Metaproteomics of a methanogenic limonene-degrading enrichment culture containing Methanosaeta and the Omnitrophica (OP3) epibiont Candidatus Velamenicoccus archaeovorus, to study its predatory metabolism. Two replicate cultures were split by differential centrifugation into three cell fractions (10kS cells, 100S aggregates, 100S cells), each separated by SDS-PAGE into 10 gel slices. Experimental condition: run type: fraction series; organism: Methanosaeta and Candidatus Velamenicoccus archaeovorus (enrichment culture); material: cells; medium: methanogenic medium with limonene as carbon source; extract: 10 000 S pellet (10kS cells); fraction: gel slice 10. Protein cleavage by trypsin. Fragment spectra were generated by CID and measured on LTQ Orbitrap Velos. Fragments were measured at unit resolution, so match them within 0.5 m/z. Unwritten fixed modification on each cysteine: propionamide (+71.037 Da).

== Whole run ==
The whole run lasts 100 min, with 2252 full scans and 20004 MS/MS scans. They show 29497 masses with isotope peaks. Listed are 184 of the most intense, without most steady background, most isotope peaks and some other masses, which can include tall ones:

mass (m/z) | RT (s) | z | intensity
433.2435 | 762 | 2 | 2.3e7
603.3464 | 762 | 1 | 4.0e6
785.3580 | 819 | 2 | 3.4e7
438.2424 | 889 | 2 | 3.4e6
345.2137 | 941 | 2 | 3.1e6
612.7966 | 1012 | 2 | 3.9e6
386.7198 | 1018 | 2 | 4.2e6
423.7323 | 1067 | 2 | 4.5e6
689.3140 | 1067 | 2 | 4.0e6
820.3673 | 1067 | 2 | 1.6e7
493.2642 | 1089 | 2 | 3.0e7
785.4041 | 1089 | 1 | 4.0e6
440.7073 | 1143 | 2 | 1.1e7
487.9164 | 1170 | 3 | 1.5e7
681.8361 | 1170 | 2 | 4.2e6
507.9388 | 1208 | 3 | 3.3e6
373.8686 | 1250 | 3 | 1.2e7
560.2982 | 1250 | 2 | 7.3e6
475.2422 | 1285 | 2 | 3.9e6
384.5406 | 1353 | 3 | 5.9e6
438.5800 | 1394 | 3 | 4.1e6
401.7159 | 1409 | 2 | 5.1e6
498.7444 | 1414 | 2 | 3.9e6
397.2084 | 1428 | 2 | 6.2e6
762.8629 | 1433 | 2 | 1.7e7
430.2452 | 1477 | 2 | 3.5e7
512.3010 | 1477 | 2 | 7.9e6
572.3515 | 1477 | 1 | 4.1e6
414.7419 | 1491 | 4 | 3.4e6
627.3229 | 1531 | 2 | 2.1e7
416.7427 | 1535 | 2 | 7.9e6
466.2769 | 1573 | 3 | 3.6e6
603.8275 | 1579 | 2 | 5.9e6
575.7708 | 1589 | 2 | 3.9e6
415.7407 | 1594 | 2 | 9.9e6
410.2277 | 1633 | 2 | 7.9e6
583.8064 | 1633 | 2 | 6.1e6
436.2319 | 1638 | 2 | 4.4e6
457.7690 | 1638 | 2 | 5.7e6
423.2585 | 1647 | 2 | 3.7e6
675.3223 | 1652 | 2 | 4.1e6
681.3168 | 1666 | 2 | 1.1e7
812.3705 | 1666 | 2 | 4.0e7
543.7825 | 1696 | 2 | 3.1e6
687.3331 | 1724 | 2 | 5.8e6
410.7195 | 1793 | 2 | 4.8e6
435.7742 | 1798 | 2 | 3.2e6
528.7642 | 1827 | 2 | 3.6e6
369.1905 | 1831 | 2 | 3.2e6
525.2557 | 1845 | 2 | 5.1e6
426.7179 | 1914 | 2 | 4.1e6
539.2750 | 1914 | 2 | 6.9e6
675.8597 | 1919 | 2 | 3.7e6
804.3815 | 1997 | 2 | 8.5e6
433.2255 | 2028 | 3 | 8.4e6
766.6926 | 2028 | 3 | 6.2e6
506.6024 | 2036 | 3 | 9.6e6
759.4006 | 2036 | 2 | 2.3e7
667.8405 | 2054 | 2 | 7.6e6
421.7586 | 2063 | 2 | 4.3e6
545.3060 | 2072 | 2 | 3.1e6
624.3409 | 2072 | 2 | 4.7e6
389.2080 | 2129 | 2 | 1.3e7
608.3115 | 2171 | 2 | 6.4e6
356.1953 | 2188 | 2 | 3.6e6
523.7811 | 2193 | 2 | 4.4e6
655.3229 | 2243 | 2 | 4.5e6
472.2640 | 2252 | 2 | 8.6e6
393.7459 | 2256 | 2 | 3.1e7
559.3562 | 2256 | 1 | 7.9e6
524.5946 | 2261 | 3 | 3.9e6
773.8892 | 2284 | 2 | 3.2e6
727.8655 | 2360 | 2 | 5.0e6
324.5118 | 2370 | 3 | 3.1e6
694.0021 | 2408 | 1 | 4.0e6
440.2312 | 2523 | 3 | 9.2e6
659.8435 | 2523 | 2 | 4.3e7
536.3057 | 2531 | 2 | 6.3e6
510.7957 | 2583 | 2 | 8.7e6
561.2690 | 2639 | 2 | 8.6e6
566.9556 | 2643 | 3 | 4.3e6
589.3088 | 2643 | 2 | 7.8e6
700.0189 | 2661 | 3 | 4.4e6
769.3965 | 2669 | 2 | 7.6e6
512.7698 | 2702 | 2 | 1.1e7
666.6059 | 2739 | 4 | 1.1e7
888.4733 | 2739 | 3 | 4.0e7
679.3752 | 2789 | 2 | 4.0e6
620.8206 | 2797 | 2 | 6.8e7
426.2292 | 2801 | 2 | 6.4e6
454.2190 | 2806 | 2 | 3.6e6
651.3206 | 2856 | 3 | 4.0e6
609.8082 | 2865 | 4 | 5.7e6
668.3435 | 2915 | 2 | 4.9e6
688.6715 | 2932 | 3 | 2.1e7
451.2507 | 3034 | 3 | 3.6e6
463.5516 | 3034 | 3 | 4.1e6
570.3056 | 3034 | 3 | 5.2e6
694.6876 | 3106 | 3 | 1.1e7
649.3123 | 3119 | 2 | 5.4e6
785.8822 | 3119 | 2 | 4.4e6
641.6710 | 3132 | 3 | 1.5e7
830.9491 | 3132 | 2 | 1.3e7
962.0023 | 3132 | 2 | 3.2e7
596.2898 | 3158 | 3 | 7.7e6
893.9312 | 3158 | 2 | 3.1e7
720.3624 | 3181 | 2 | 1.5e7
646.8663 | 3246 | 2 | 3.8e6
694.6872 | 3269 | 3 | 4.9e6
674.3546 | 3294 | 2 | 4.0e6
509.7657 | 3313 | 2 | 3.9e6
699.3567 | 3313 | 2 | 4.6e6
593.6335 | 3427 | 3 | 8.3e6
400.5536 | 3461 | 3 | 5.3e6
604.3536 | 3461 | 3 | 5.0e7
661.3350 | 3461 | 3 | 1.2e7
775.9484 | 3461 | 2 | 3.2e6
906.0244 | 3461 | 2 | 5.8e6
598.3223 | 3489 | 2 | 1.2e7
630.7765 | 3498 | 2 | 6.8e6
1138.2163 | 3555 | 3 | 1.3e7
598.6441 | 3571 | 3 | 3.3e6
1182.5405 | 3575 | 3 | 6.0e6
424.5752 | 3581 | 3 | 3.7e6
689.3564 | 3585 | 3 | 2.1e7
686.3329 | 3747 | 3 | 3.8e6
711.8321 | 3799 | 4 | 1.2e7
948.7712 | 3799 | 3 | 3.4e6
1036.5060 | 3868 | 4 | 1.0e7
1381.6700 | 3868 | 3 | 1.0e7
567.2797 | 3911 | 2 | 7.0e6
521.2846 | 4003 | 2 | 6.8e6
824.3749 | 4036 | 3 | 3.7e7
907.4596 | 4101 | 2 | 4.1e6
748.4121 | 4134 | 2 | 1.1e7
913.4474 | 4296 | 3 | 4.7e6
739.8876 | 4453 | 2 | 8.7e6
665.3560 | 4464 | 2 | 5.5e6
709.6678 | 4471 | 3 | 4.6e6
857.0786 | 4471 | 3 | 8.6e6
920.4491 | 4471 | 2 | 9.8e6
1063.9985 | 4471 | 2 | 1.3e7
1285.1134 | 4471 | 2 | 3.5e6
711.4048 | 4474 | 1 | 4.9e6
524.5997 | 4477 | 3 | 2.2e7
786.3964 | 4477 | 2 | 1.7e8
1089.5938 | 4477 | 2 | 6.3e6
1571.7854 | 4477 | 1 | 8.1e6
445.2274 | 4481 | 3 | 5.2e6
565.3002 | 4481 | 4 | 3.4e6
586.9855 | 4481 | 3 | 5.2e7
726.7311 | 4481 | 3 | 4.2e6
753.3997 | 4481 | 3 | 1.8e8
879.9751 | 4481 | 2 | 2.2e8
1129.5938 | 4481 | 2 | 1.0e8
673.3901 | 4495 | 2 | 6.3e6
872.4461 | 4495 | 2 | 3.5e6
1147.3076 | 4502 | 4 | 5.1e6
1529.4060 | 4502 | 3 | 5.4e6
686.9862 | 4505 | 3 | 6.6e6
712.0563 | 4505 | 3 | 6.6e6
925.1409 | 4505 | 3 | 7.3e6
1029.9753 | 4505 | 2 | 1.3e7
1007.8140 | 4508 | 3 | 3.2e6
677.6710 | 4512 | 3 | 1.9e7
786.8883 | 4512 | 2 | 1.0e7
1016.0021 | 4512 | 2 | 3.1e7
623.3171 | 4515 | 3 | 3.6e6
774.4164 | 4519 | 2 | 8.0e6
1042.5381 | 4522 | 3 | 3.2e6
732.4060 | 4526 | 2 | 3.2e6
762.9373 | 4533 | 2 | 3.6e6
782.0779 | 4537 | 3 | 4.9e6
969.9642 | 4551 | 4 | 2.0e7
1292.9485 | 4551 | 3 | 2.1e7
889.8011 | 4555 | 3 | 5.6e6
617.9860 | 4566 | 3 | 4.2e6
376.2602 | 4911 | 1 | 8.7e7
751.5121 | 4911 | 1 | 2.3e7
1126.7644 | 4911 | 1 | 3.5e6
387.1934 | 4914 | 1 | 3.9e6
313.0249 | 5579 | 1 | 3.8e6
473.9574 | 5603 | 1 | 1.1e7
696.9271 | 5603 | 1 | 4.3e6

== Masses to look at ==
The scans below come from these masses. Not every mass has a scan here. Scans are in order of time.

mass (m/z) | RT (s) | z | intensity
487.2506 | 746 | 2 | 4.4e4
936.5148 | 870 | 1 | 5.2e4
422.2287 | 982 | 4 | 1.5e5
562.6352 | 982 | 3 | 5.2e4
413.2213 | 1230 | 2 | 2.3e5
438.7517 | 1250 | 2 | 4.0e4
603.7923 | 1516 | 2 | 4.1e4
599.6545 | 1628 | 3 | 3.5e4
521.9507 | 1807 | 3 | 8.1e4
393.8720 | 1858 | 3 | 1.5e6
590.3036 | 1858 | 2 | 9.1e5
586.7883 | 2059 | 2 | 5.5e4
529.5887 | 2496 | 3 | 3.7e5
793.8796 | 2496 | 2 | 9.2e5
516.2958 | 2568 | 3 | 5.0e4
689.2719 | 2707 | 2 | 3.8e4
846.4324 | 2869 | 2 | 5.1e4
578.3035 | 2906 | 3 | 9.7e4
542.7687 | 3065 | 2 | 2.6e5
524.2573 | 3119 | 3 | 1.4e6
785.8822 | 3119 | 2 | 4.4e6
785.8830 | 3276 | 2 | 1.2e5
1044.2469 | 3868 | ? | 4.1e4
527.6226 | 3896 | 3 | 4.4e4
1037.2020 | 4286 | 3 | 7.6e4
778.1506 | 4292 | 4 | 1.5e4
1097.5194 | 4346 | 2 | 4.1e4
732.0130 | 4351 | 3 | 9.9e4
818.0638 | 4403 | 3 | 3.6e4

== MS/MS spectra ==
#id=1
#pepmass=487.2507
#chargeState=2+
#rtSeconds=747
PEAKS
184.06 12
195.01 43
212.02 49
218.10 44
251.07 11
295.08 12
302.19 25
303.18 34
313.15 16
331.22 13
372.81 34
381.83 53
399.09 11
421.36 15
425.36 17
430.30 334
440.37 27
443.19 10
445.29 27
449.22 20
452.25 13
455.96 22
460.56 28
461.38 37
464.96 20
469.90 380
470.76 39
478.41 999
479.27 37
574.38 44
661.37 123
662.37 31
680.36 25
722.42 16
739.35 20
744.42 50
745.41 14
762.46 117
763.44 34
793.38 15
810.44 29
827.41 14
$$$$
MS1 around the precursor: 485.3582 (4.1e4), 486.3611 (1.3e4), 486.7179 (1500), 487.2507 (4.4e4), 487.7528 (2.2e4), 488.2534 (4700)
Candidates, best first:
#1 NPTSENIAK, 99%
Assigned peaks: 195.01: b2-NH3+ | 212.02: b2+ | 218.10: y2+ | 331.22: y3+ | 381.83: y7++ | 430.30: y8++ | 445.29: y4+ | 478.41: prec-H2O++ | 574.38: y5+ | 661.37: y6+ | 662.37: y6+ isotope | 739.35: b7-NH3+ | 744.42: y7-H2O+ | 762.46: y7+ | 763.44: y7+ isotope | 810.44: b8-NH3+ | 827.41: b8+

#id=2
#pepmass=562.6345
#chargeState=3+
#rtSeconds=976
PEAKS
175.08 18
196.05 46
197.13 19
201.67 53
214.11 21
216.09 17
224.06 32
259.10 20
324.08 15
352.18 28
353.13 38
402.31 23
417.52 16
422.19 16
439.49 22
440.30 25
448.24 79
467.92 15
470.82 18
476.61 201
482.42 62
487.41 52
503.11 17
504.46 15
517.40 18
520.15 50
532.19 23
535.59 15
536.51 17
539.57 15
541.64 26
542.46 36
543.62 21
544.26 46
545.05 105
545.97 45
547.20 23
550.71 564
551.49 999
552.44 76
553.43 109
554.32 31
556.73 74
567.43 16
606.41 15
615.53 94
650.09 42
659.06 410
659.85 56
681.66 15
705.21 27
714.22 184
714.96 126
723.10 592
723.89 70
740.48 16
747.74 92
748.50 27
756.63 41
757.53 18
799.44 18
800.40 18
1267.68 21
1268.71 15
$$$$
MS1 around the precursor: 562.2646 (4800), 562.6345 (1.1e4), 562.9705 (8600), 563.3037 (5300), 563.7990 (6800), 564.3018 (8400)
Candidates, best first:
#1 QIQSKPGLSTEDARR, 99%
Assigned peaks: 201.67: y3++ | 214.11: a2+ | 224.06: b2-H2O+ | 352.18: b3-H2O+ | 353.13: b3-NH3+ | 402.31: y3+ | 440.30: b4-NH3+ | 476.61: y13-H2O+++ or y13-NH3+++ | 482.42: y13+++ | 520.15: y14+++ | 542.46: y10-H2O++ | 551.49: y10++ | 556.73: prec-H2O+++ | 615.53: y11++ | 659.06: y12++ | 714.22: y13-H2O++ or y13-NH3++ | 723.10: y13++ | 747.74: b14-H2O++ or b14-NH3++ | 756.63: b14++ | 1267.68: b12-NH3+ | 1268.71: b12-NH3+ isotope

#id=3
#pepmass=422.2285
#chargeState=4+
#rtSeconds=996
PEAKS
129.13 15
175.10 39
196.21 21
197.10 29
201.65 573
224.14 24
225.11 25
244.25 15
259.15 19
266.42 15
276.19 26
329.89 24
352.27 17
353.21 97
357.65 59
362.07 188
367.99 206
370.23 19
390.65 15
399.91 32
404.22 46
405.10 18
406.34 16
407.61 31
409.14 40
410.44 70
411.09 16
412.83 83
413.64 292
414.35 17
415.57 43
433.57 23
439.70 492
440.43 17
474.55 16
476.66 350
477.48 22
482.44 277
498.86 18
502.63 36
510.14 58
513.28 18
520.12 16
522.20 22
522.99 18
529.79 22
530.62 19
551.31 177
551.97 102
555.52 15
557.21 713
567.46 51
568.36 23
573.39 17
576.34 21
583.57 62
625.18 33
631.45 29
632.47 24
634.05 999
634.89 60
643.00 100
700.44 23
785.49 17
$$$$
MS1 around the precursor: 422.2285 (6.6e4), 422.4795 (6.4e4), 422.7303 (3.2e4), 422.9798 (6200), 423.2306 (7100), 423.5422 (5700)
Same neutral mass as scan 2, in a different charge state and at about the same time. Shared peaks include that scan's y3++, y10++ and y13+++.
Candidates, best first:
#1 QIQSKPGLSTEDARR, 99%
Assigned peaks: 175.10: y1+ | 201.65: y3++ | 224.14: b2-H2O+ | 225.11: b2-NH3+ | 353.21: b3-NH3+ | 362.07: y10-H2O+++ or b7-NH3++ | 367.99: y10+++ | 439.70: y12+++ | 482.44: y13+++ | 551.31: y10++ | 634.05: b12-H2O++ | 643.00: b12++

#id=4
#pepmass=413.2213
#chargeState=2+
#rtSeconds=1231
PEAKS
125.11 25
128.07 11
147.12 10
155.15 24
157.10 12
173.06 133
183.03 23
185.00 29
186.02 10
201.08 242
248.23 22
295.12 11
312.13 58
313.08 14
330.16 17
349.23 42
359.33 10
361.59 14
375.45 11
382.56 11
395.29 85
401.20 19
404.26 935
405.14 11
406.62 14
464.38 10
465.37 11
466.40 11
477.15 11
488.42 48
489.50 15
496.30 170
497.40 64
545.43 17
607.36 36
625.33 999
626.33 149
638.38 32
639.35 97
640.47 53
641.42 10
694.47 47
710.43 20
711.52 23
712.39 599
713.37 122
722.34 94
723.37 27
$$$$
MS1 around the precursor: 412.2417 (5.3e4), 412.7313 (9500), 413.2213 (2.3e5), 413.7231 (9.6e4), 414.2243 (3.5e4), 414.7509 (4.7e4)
Candidates, best first:
#1 LSEFTTK, 99%
Assigned peaks: 173.06: a2+ | 183.03: b2-H2O+ | 201.08: b2+ | 248.23: y2+ | 312.13: b3-H2O+ | 349.23: y3+ | 404.26: prec-H2O++ | 496.30: y4+ | 497.40: y4+ isotope | 607.36: y5-H2O+ | 625.33: y5+ | 626.33: y5+ isotope | 694.47: y6-H2O+ | 712.39: y6+ | 713.37: y6+ isotope

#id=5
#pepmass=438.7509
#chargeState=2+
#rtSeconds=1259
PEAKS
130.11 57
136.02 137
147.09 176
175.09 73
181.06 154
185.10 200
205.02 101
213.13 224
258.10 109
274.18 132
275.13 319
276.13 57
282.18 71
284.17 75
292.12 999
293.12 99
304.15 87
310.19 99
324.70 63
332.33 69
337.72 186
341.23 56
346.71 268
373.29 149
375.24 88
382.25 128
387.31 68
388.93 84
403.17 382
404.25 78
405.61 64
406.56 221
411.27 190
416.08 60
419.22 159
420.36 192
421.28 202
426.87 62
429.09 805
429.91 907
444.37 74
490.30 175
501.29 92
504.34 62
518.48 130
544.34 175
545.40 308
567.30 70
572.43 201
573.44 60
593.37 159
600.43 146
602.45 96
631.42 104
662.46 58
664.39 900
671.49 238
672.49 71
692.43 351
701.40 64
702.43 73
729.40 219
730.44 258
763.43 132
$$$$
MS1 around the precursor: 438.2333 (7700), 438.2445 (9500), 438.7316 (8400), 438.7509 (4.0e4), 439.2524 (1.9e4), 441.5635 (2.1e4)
Candidates, best first:
#1 IVAYGPTR, 95%
Assigned peaks: 136.02: Imm-Y | 175.09: y1+ | 185.10: a2+ | 213.13: b2+ | 258.10: y2-H2O+ | 284.17: b3+ | 373.29: y3+ | 382.25: y7++ | 429.91: prec-H2O++ | 504.34: b5+ | 593.37: y5+ | 664.39: y6+ | 702.43: b7+ | 763.43: y7+

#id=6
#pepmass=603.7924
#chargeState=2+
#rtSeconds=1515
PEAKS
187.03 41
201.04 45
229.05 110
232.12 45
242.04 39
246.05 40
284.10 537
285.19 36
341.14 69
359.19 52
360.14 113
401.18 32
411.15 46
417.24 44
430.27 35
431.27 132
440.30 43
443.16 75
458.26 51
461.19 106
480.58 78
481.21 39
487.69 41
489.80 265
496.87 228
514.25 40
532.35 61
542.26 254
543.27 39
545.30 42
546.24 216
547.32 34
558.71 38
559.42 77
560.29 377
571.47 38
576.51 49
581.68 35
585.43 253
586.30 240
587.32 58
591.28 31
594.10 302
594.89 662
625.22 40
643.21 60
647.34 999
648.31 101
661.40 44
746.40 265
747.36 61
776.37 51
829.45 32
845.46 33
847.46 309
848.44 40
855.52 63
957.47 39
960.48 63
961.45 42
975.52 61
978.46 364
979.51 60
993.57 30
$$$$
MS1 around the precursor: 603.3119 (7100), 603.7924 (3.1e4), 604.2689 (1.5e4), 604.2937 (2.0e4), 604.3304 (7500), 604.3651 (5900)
Candidates, best first:
#1 VEMTVTDAQGR, 99%
Assigned peaks: 201.04: a2+ | 229.05: b2+ | 232.12: y2+ | 360.14: b3+ or y3+ | 431.27: y4+ | 443.16: b4-H2O+ | 461.19: b4+ | 489.80: y9++ | 542.26: b5-H2O+ | 543.27: b5-H2O+ isotope | 546.24: y5+ | 547.32: y5+ isotope | 560.29: b5+ | 594.89: prec-H2O++ | 647.34: y6+ | 648.31: y6+ isotope | 661.40: b6+ | 746.40: y7+ | 747.36: y7+ isotope | 776.37: b7+ | 847.46: y8+ | 848.44: y8+ isotope | 957.47: b9-H2O+ | 960.48: y9-H2O+ | 975.52: b9+ | 978.46: y9+ | 979.51: y9+ isotope

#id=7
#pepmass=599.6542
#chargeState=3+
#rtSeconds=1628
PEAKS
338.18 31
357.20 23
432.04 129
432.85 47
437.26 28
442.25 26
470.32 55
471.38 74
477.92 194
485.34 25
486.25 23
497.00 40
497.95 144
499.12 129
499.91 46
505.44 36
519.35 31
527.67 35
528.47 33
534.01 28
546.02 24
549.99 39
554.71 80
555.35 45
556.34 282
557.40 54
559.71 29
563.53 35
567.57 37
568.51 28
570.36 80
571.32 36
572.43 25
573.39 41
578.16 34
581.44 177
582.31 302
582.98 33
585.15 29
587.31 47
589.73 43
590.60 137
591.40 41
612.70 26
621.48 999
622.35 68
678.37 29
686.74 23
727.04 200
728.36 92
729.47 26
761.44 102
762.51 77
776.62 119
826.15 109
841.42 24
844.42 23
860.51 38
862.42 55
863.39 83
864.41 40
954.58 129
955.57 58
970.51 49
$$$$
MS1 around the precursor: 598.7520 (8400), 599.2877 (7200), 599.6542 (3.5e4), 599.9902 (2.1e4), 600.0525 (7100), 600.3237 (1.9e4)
Candidates, best first:
#1 RIEREEEIADPNVVK, 65%
#2 anything else, 35%
Assigned peaks: 555.35: b4+ | 556.34: y5+ | 621.48: b10++ | 727.04: b12++ | 776.62: b13++ | 826.15: b14++

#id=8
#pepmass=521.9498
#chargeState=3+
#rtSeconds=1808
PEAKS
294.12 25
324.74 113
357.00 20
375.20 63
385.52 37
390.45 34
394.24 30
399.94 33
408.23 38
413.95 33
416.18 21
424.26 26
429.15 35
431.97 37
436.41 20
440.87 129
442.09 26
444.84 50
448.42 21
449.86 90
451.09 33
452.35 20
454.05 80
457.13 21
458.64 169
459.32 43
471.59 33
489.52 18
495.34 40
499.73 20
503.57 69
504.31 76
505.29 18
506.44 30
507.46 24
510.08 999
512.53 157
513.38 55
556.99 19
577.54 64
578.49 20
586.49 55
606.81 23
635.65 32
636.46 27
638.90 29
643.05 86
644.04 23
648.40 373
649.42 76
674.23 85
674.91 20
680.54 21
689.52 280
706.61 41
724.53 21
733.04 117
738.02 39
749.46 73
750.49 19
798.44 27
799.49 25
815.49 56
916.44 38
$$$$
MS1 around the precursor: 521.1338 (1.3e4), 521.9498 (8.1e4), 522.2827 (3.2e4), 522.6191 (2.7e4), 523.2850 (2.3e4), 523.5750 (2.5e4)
Candidates, best first:
#1 VSTGKDNITPVGTFK, 98%
Assigned peaks: 294.12: y2+ | 324.74: y6++ | 449.86: b9-H2O++ | 452.35: y4+ | 454.05: y13-H2O+++ | 458.64: b9++ | 648.40: y6+ | 649.42: y6+ isotope | 689.52: y13++ | 733.04: y14++ | 749.46: y7+ | 750.49: y7+ isotope | 815.49: b8+ | 916.44: b9+

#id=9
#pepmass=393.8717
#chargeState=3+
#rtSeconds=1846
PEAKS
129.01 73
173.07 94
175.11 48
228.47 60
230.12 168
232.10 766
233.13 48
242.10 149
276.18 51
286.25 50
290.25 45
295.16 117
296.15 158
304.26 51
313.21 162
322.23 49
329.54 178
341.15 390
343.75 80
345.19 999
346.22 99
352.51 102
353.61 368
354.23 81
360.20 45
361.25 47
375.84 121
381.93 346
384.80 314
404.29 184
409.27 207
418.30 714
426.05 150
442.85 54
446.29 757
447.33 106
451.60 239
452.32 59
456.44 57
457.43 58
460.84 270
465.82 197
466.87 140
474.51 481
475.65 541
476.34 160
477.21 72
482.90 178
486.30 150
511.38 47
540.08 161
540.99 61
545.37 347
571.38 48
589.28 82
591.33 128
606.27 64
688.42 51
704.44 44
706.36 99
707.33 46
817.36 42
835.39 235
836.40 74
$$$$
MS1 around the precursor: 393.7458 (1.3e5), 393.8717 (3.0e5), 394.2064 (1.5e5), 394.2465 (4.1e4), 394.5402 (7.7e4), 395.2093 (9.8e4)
Candidates, best first:
#1 TKVFDDELGR, 99%
Assigned peaks: 173.07: y3++ | 175.11: y1+ | 230.12: b2+ | 232.10: y2+ | 286.25: y5-H2O++ | 295.16: y5++ | 296.15: b5++ | 343.75: y6-H2O++ | 345.19: y3+ | 353.61: b6++ | 409.27: b7-H2O++ | 418.30: b7++ | 426.05: y7++ | 465.82: b8-H2O++ | 474.51: b8++ or y4+ | 475.65: y8++ | 476.34: b4+ | 540.08: y9++ | 589.28: y5+ | 591.33: b5+ | 688.42: b6-H2O+ | 704.44: y6+ | 706.36: b6+ | 707.33: b6+ isotope | 817.36: b7-H2O+ | 835.39: b7+ | 836.40: b7+ isotope

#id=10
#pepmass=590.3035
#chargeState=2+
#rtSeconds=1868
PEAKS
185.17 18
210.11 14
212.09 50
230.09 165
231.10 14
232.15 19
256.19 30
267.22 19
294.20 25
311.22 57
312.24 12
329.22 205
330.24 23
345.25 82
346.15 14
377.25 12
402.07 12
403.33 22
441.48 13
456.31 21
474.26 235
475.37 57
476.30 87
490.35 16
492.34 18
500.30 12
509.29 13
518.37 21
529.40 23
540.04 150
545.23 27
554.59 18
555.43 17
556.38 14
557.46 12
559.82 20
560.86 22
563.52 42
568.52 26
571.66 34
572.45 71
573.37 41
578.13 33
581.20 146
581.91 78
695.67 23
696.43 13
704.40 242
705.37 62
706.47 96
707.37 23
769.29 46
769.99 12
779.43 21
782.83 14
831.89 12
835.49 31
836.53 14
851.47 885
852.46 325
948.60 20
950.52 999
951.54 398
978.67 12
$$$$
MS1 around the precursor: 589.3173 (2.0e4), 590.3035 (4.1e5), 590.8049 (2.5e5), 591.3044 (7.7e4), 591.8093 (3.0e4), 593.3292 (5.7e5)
Same neutral mass as scan 9, in a different charge state and at about the same time. Shared peaks include scan 9's b2+, b4+, b6+, b7+, y3+, y6+ and y9++.
Candidates, best first:
#1 TKVFDDELGR, 99%
Assigned peaks: 212.09: b2-H2O+ | 230.09: b2+ | 311.22: b3-H2O+ | 329.22: b3+ | 345.25: y3+ | 456.31: y4-H2O+ | 474.26: y4+ | 475.37: y4+ isotope | 476.30: b4+ | 540.04: y9++ | 581.20: prec-H2O++ | 704.40: y6+ | 705.37: y6+ isotope | 706.47: b6+ | 707.37: b6+ isotope | 835.49: b7+ | 836.53: b7+ isotope | 851.47: y7+ | 852.46: y7+ isotope | 950.52: y8+ | 951.54: y8+ isotope

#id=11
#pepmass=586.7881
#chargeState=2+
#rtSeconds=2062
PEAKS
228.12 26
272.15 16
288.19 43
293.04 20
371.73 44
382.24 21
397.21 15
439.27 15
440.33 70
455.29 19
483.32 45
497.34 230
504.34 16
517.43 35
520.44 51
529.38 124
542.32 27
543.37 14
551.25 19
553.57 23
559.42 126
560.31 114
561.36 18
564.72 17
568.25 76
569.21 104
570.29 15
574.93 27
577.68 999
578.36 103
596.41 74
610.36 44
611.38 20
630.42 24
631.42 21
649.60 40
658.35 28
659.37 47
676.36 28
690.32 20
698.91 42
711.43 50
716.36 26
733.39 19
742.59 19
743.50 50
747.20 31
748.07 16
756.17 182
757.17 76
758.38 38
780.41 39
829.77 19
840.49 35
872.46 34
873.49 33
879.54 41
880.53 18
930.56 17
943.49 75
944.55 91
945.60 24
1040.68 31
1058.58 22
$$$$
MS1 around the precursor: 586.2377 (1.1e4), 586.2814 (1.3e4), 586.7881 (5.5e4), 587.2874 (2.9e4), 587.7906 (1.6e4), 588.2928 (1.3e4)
Candidates, best first:
#1 QGFEDVGPARP, 99%
Assigned peaks: 440.33: y4+ | 497.34: y5+ | 529.38: b10++ | 577.68: prec-H2O++ | 596.41: y6+ | 658.35: b6-H2O+ | 659.37: b6-NH3+ | 676.36: b6+ | 711.43: y7+ | 716.36: b7-NH3+ | 733.39: b7+ | 840.49: y8+

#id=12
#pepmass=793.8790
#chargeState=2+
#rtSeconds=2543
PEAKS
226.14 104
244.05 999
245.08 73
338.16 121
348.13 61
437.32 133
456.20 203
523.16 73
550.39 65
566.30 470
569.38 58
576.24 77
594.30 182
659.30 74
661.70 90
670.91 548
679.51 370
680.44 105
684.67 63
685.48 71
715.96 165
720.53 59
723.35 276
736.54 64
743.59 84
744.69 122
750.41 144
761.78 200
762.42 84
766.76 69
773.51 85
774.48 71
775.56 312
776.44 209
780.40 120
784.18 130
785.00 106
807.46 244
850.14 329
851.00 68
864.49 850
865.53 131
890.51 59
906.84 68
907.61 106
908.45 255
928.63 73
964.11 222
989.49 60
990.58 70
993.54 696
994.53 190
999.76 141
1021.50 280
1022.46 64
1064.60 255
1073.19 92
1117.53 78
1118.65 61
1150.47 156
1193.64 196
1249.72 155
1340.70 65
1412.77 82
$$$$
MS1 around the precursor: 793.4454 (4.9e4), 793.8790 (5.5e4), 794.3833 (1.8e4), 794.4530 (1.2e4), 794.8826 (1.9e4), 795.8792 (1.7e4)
Candidates, best first:
#1 FVM(ox)EAEGGAIEVYR, 99%
Assigned peaks: 338.16: y2+ | 437.32: y3+ | 523.16: b4+ | 566.30: y4+ | 576.24: b5-H2O+ | 594.30: b5+ | 670.91: y12++ | 679.51: y5+ | 680.44: y5+ isotope | 720.53: y13++ | 723.35: b6+ | 750.41: y6+ | 762.42: b7-H2O+ | 780.40: b7+ | 807.46: y7+ | 864.49: y8+ | 865.53: y8+ isotope | 890.51: b9-H2O+ | 908.45: b9+ | 993.54: y9+ | 994.53: y9+ isotope | 1021.50: b10+ | 1022.46: b10+ isotope | 1064.60: y10+ | 1150.47: b11+ | 1193.64: y11+ | 1249.72: b12+ | 1340.70: y12+ | 1412.77: b13+

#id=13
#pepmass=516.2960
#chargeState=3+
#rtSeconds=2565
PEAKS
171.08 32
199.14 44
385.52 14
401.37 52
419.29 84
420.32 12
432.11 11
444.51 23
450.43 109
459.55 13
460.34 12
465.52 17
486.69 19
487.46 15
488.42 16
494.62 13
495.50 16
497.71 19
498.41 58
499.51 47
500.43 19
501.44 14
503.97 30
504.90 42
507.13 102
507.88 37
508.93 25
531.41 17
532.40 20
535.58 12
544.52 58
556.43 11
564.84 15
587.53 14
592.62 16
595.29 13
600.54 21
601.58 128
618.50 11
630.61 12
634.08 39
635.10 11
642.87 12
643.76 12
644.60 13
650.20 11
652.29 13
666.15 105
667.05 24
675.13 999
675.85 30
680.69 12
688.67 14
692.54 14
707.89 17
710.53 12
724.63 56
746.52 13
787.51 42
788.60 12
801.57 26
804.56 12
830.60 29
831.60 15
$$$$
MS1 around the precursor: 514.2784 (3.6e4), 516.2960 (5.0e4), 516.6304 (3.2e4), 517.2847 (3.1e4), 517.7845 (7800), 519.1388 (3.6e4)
Candidates, best first:
#1 VVFNASKPTAIPFR, 99%
Assigned peaks: 171.08: a2+ | 199.14: b2+ | 419.29: y3+ | 420.32: y3+ isotope | 450.43: y12+++ | 544.52: y10++ | 601.58: y11++ | 666.15: y12-H2O++ | 675.13: y12++ | 724.63: y13++ | 801.57: y7+

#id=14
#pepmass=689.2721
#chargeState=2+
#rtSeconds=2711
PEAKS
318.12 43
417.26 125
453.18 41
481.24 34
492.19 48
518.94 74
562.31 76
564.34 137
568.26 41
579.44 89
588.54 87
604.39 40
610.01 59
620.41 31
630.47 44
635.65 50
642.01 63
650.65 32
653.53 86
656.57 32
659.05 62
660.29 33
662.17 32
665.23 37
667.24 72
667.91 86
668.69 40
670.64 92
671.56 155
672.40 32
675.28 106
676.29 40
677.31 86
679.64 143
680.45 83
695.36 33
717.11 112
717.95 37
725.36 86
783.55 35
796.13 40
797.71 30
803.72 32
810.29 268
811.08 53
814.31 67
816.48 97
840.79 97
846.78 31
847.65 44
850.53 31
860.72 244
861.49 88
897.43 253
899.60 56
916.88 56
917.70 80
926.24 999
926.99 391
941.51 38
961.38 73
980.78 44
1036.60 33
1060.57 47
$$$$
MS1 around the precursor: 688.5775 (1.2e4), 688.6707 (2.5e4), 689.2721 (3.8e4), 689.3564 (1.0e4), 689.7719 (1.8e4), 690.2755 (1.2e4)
Candidates, best first:
#1 SDDYSDMFNQR, 99%
Assigned peaks: 318.12: b3+ | 417.26: y3+ | 453.18: a4+ | 481.24: b4+ | 564.34: y4+ | 568.26: b5+ | 579.44: y9-H2O++ | 588.54: y9++ | 665.23: b6-H2O+ | 695.36: y5+ | 810.29: y6+ | 814.31: b7+ | 897.43: y7+ | 961.38: b8+ | 1060.57: y8+

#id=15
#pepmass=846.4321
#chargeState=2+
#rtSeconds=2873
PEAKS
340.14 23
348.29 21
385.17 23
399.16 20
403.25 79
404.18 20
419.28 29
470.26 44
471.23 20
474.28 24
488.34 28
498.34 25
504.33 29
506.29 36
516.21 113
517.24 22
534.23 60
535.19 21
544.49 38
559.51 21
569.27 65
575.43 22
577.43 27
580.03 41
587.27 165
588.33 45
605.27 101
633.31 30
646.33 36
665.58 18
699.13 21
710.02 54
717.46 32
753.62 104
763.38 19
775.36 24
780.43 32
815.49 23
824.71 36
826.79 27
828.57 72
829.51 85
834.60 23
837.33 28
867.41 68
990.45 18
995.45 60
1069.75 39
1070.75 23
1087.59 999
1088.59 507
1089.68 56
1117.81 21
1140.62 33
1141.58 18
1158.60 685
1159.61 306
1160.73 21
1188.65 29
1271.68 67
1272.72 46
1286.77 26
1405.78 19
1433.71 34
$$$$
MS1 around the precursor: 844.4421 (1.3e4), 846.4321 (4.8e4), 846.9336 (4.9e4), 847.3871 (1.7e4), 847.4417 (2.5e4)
Candidates, best first:
#1 SVSFIAPTNEAATDLR, 99%
Assigned peaks: 385.17: y3-H2O+ | 504.33: y4+ | 506.29: a5+ | 516.21: b5-H2O+ | 534.23: b5+ | 535.19: b5+ isotope | 575.43: y5+ | 577.43: a6+ | 587.27: b6-H2O+ | 605.27: b6+ | 646.33: y6+ | 710.02: y13++ | 753.62: y14++ | 775.36: y7+ | 990.45: y9+ | 1087.59: y10+ | 1088.59: y10+ isotope | 1140.62: y11-H2O+ | 1158.60: y11+ | 1159.61: y11+ isotope | 1188.65: b12+

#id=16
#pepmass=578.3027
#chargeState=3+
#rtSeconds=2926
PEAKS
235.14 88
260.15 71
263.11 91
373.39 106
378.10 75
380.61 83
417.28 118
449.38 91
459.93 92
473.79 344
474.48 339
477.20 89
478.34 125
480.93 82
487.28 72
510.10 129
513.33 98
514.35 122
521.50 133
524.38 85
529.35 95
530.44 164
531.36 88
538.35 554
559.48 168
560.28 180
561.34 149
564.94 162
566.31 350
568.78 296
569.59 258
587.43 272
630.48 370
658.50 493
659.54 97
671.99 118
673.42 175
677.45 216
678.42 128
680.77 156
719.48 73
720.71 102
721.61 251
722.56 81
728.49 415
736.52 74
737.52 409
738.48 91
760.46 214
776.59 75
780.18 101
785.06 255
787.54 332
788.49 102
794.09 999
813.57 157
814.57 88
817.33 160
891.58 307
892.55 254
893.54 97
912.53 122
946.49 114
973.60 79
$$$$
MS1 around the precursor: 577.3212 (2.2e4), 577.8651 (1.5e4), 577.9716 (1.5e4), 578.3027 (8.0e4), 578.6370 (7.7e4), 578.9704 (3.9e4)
Candidates, best first:
#1 VHVCYSGEEALTLIK, 99%
Assigned peaks: 260.15: y2+ | 373.39: y3+ | 473.79: b8++ | 474.48: y4+ | 487.28: y9++ | 510.10: b4+ | 538.35: b9++ | 564.94: b10-H2O++ | 587.43: y5+ | 630.48: b11++ | 658.50: y6+ | 659.54: y6+ isotope | 671.99: b12-H2O++ | 673.42: b5+ | 680.77: b12++ | 728.49: b13-H2O++ | 737.52: b13++ | 760.46: b6+ | 785.06: b14-H2O++ | 787.54: y7+ | 788.49: y7+ isotope | 794.09: b14++ | 817.33: b7+ or y14++ | 946.49: b8+ | 973.60: y9+

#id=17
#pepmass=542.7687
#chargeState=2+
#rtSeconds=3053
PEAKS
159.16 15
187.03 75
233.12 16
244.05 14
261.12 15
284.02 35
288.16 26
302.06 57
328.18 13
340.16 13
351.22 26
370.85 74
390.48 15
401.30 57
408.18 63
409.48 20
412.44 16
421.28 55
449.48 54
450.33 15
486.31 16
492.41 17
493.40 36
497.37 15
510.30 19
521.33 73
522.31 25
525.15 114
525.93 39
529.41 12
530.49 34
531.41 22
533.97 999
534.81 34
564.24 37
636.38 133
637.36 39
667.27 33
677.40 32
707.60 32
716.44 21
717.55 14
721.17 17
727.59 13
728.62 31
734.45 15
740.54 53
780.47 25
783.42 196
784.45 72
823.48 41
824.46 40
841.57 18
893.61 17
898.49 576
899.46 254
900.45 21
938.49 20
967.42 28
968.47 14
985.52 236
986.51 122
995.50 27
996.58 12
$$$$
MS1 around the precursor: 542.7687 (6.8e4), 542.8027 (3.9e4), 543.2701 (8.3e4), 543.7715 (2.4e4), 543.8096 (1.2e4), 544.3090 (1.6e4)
Candidates, best first:
#1 VSDFDLGGFK, 99%
Assigned peaks: 187.03: b2+ | 302.06: b3+ | 351.22: y3+ | 408.18: y4+ | 421.28: a4+ | 493.40: y9++ | 521.33: y5+ | 522.31: y5+ isotope | 533.97: prec-H2O++ | 564.24: b5+ | 636.38: y6+ | 637.36: y6+ isotope | 677.40: b6+ | 716.44: b7-H2O+ | 783.42: y7+ | 784.45: y7+ isotope | 898.49: y8+ | 899.46: y8+ isotope | 938.49: b9+ | 967.42: y9-H2O+ | 985.52: y9+ | 986.51: y9+ isotope

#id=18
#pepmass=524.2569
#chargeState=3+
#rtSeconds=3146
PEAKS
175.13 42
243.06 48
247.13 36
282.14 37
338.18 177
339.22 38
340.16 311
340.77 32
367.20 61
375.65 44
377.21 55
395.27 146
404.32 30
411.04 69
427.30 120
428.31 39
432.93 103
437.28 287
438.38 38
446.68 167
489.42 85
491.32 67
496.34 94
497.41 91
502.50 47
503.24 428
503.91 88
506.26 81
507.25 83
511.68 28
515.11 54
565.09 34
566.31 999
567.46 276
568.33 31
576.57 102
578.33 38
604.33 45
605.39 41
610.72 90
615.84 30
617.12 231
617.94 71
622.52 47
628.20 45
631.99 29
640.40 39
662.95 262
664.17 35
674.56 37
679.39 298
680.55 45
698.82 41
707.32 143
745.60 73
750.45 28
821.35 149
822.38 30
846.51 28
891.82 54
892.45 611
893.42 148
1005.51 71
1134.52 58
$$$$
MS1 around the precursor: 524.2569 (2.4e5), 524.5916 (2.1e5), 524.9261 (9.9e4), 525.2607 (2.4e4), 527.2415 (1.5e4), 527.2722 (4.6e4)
Relative to scan 12, the neutral mass is about 15.99 Da lighter. Recurring here: scan 12's y2+, y3+, y4+, y5+ and y6+. Moved by the same mass: scan 12's b4+ to 507.25, b5+ to 578.33, b6+ to 707.32, b9+ to 892.45, b10+ to 1005.51.
Candidates, best first:
#1 FVMEAEGGAIEVYR, 99%
Assigned peaks: 175.13: y1+ | 247.13: b2+ | 338.18: y2+ | 340.16: y5++ | 395.27: y7-H2O++ | 404.32: y7++ | 432.93: y8++ | 437.28: y3+ | 438.38: y3+ isotope | 446.68: b9++ | 503.24: b10++ | 507.25: b4+ | 566.31: y4+ | 567.46: y4+ isotope | 578.33: b5+ | 617.12: b12++ | 662.95: y12++ | 679.39: y5+ | 680.55: y5+ isotope | 698.82: b13++ | 707.32: b6+ | 750.45: y6+ | 821.35: b8+ | 822.38: b8+ isotope | 846.51: y8-H2O+ | 892.45: b9+ | 893.42: b9+ isotope | 1005.51: b10+ | 1134.52: b11+

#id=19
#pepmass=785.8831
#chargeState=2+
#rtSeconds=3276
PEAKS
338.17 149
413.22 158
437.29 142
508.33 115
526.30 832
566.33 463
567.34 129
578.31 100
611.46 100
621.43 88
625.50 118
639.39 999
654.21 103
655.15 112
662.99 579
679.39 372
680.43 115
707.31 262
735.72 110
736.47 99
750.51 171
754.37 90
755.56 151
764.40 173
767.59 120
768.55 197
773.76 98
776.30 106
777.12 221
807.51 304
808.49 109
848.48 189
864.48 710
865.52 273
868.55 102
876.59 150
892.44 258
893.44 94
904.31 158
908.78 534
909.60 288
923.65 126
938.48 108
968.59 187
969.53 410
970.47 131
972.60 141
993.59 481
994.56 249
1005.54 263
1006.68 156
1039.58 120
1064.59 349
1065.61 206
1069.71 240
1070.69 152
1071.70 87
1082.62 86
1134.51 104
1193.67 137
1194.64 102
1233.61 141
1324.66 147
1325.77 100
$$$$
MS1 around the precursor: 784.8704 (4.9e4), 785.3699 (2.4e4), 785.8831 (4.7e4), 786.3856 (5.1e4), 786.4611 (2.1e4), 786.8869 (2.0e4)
Same neutral mass as scan 18, at another charge, but 2 min later. Shared peaks include scan 18's b10+, b11+, y2+, y3+, y4+, y5+, y6+ and y12++.
Candidates, best first:
#1 FVMEAEGGAIEVYR, 99%
Assigned peaks: 338.17: y2+ | 437.29: y3+ | 566.33: y4+ | 567.34: y4+ isotope | 578.31: b5+ | 662.99: y12++ | 679.39: y5+ | 680.43: y5+ isotope | 707.31: b6+ | 750.51: y6+ | 764.40: b7+ | 777.12: prec-H2O++ | 807.51: y7+ | 808.49: y7+ isotope | 864.48: y8+ | 865.52: y8+ isotope | 892.44: b9+ | 893.44: b9+ isotope | 993.59: y9+ | 994.56: y9+ isotope | 1005.54: b10+ | 1006.68: b10+ isotope | 1064.59: y10+ | 1065.61: y10+ isotope | 1134.51: b11+ | 1193.67: y11+ | 1194.64: y11+ isotope | 1233.61: b12+ | 1324.66: y12+ | 1325.77: y12+ isotope

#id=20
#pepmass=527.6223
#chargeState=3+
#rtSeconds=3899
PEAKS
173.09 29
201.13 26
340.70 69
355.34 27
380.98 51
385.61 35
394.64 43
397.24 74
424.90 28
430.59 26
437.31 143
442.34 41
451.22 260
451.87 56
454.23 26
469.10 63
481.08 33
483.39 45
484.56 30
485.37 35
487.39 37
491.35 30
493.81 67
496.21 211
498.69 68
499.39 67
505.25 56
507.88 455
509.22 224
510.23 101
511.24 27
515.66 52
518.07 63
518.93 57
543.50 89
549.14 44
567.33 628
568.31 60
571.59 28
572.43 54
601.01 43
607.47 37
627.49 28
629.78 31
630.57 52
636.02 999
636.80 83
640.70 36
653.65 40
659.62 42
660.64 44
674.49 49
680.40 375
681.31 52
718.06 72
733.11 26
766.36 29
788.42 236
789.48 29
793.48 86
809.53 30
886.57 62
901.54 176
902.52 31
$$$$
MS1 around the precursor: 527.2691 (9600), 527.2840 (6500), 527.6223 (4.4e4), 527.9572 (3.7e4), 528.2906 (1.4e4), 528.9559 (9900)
Candidates, best first:
#1 KVSGSISEILADFSK, 99%
Assigned peaks: 397.24: y7++ | 451.22: b9++ | 496.21: y4+ | 505.25: y9++ | 507.88: b10++ | 543.50: b11++ | 567.33: y5+ | 568.31: y5+ isotope | 572.43: b6+ | 674.49: b13++ | 680.40: y6+ | 681.31: y6+ isotope | 788.42: b8+ | 789.48: b8+ isotope | 793.48: y7+ | 901.54: b9+ | 902.52: b9+ isotope

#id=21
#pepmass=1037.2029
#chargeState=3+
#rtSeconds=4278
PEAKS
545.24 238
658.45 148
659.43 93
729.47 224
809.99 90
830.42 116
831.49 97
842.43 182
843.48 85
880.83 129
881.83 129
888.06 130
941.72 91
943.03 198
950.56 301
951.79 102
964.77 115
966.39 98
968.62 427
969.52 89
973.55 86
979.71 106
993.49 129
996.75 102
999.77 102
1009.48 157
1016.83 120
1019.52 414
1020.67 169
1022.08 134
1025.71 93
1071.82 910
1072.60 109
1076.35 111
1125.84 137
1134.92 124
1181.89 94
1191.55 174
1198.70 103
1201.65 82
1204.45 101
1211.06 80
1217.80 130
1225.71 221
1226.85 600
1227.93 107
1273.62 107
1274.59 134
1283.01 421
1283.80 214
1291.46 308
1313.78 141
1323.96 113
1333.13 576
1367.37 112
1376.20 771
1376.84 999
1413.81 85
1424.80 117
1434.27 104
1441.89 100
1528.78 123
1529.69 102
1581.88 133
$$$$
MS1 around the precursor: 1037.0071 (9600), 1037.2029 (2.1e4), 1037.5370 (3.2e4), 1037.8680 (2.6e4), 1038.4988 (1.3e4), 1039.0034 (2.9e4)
Candidates, best first:
#1 AITENPQTISGIQDLSQDQEVIAIVSDPK, 90%
Assigned peaks: 545.24: y5+ | 658.45: y6+ | 729.47: y7+ | 842.43: y8+ | 843.48: y8+ isotope | 941.72: y9+ | 943.03: y17++ | 950.56: b9-H2O+ | 968.62: b9+ | 969.52: b9+ isotope | 999.77: y18++ | 1071.82: y20++ | 1125.84: b21-H2O++ | 1134.92: b21++ | 1198.70: y11+ | 1217.80: b23-H2O++ | 1225.71: b12+ | 1226.85: b23++ | 1283.01: b24++ | 1291.46: y24++ | 1313.78: y12+ | 1323.96: b25-H2O++ | 1333.13: b25++ | 1367.37: b26-H2O++ | 1376.20: b26++ | 1424.80: y13-NH3+ or b27-H2O++ | 1441.89: y13+ | 1528.78: y14+ | 1529.69: y14+ isotope | 1581.88: b15+

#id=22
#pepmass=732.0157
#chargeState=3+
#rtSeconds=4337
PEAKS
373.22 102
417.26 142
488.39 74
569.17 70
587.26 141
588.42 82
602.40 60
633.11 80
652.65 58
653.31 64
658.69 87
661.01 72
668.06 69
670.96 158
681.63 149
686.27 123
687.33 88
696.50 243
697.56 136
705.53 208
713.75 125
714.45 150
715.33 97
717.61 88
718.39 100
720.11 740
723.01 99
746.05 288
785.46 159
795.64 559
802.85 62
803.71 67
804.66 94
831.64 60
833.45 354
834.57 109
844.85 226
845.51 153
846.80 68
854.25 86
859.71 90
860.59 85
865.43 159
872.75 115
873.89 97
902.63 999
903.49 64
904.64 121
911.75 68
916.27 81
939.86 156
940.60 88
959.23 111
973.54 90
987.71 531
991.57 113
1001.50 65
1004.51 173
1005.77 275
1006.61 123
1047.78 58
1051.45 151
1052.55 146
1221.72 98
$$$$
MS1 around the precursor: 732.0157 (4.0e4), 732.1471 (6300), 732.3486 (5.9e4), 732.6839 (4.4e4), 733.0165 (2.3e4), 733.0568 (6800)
Candidates, best first:
#1 DSGLDVVVSEMAGTPNFEQAK, 90%
Assigned peaks: 373.22: b4+ | 417.26: y7++ | 488.39: b5+ | 569.17: b6-H2O+ | 587.26: b6+ | 602.40: b12++ | 681.63: b14++ | 686.27: b7+ | 705.53: y13++ | 718.39: y6-H2O+ | 785.46: b8+ | 795.64: y15-H2O++ | 804.66: y15++ | 833.45: y7+ | 834.57: y7+ isotope | 902.63: y17-H2O++ | 911.75: y17++ | 987.71: y19-H2O++ | 991.57: y9+ | 1001.50: b10+

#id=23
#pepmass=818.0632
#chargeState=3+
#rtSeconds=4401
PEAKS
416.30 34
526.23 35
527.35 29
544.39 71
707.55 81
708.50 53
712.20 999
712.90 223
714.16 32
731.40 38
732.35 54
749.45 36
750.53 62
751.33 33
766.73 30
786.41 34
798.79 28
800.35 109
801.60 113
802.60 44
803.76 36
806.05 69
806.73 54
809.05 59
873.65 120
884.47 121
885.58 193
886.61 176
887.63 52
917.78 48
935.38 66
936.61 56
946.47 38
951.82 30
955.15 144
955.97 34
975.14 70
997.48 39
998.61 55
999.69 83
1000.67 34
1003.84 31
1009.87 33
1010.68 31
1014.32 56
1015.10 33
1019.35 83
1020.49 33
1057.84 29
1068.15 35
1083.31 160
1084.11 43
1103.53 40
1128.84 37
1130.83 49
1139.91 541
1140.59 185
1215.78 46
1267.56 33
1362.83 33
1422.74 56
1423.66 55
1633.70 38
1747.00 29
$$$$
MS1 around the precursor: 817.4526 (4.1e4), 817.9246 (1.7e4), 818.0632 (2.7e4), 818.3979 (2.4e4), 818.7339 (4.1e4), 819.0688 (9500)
Candidates, best first:
#1 (pyro)-QSDLVIHAGDFTSYDLYQQIR, 99%
Assigned peaks: 416.30: y3+ | 526.23: b5+ | 544.39: y4+ | 707.55: y5+ | 873.65: b16++ | 935.38: y7+ | 955.15: b17++ or y16-H2O++ | 1019.35: b10+ or b18++ | 1083.31: b19++ | 1139.91: b20++ | 1267.56: b12+

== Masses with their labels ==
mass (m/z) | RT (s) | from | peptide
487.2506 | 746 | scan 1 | NPTSENIAK
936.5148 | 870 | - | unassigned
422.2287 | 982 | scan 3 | QIQSKPGLSTEDARR
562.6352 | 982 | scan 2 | QIQSKPGLSTEDARR
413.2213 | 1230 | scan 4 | LSEFTTK
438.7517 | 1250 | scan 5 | IVAYGPTR
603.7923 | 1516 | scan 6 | VEMTVTDAQGR
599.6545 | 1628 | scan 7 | RIEREEEIADPNVVK (uncertain)
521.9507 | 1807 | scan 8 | VSTGKDNITPVGTFK
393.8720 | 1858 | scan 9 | TKVFDDELGR
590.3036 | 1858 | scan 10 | TKVFDDELGR
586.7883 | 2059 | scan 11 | QGFEDVGPARP
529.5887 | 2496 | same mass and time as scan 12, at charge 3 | FVM(ox)EAEGGAIEVYR
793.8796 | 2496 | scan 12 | FVM(ox)EAEGGAIEVYR
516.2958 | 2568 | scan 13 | VVFNASKPTAIPFR
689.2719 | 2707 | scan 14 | SDDYSDMFNQR
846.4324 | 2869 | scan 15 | SVSFIAPTNEAATDLR
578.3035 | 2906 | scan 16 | VHVCYSGEEALTLIK
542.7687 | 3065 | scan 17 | VSDFDLGGFK
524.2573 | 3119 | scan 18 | FVMEAEGGAIEVYR
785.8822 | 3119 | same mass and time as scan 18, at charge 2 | FVMEAEGGAIEVYR
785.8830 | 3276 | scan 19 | FVMEAEGGAIEVYR
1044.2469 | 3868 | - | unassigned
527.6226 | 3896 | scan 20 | KVSGSISEILADFSK
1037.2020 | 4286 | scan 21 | AITENPQTISGIQDLSQDQEVIAIVSDPK
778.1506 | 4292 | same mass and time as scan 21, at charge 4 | AITENPQTISGIQDLSQDQEVIAIVSDPK
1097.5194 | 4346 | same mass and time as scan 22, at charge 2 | DSGLDVVVSEMAGTPNFEQAK
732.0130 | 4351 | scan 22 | DSGLDVVVSEMAGTPNFEQAK
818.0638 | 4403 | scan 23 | (pyro)-QSDLVIHAGDFTSYDLYQQIR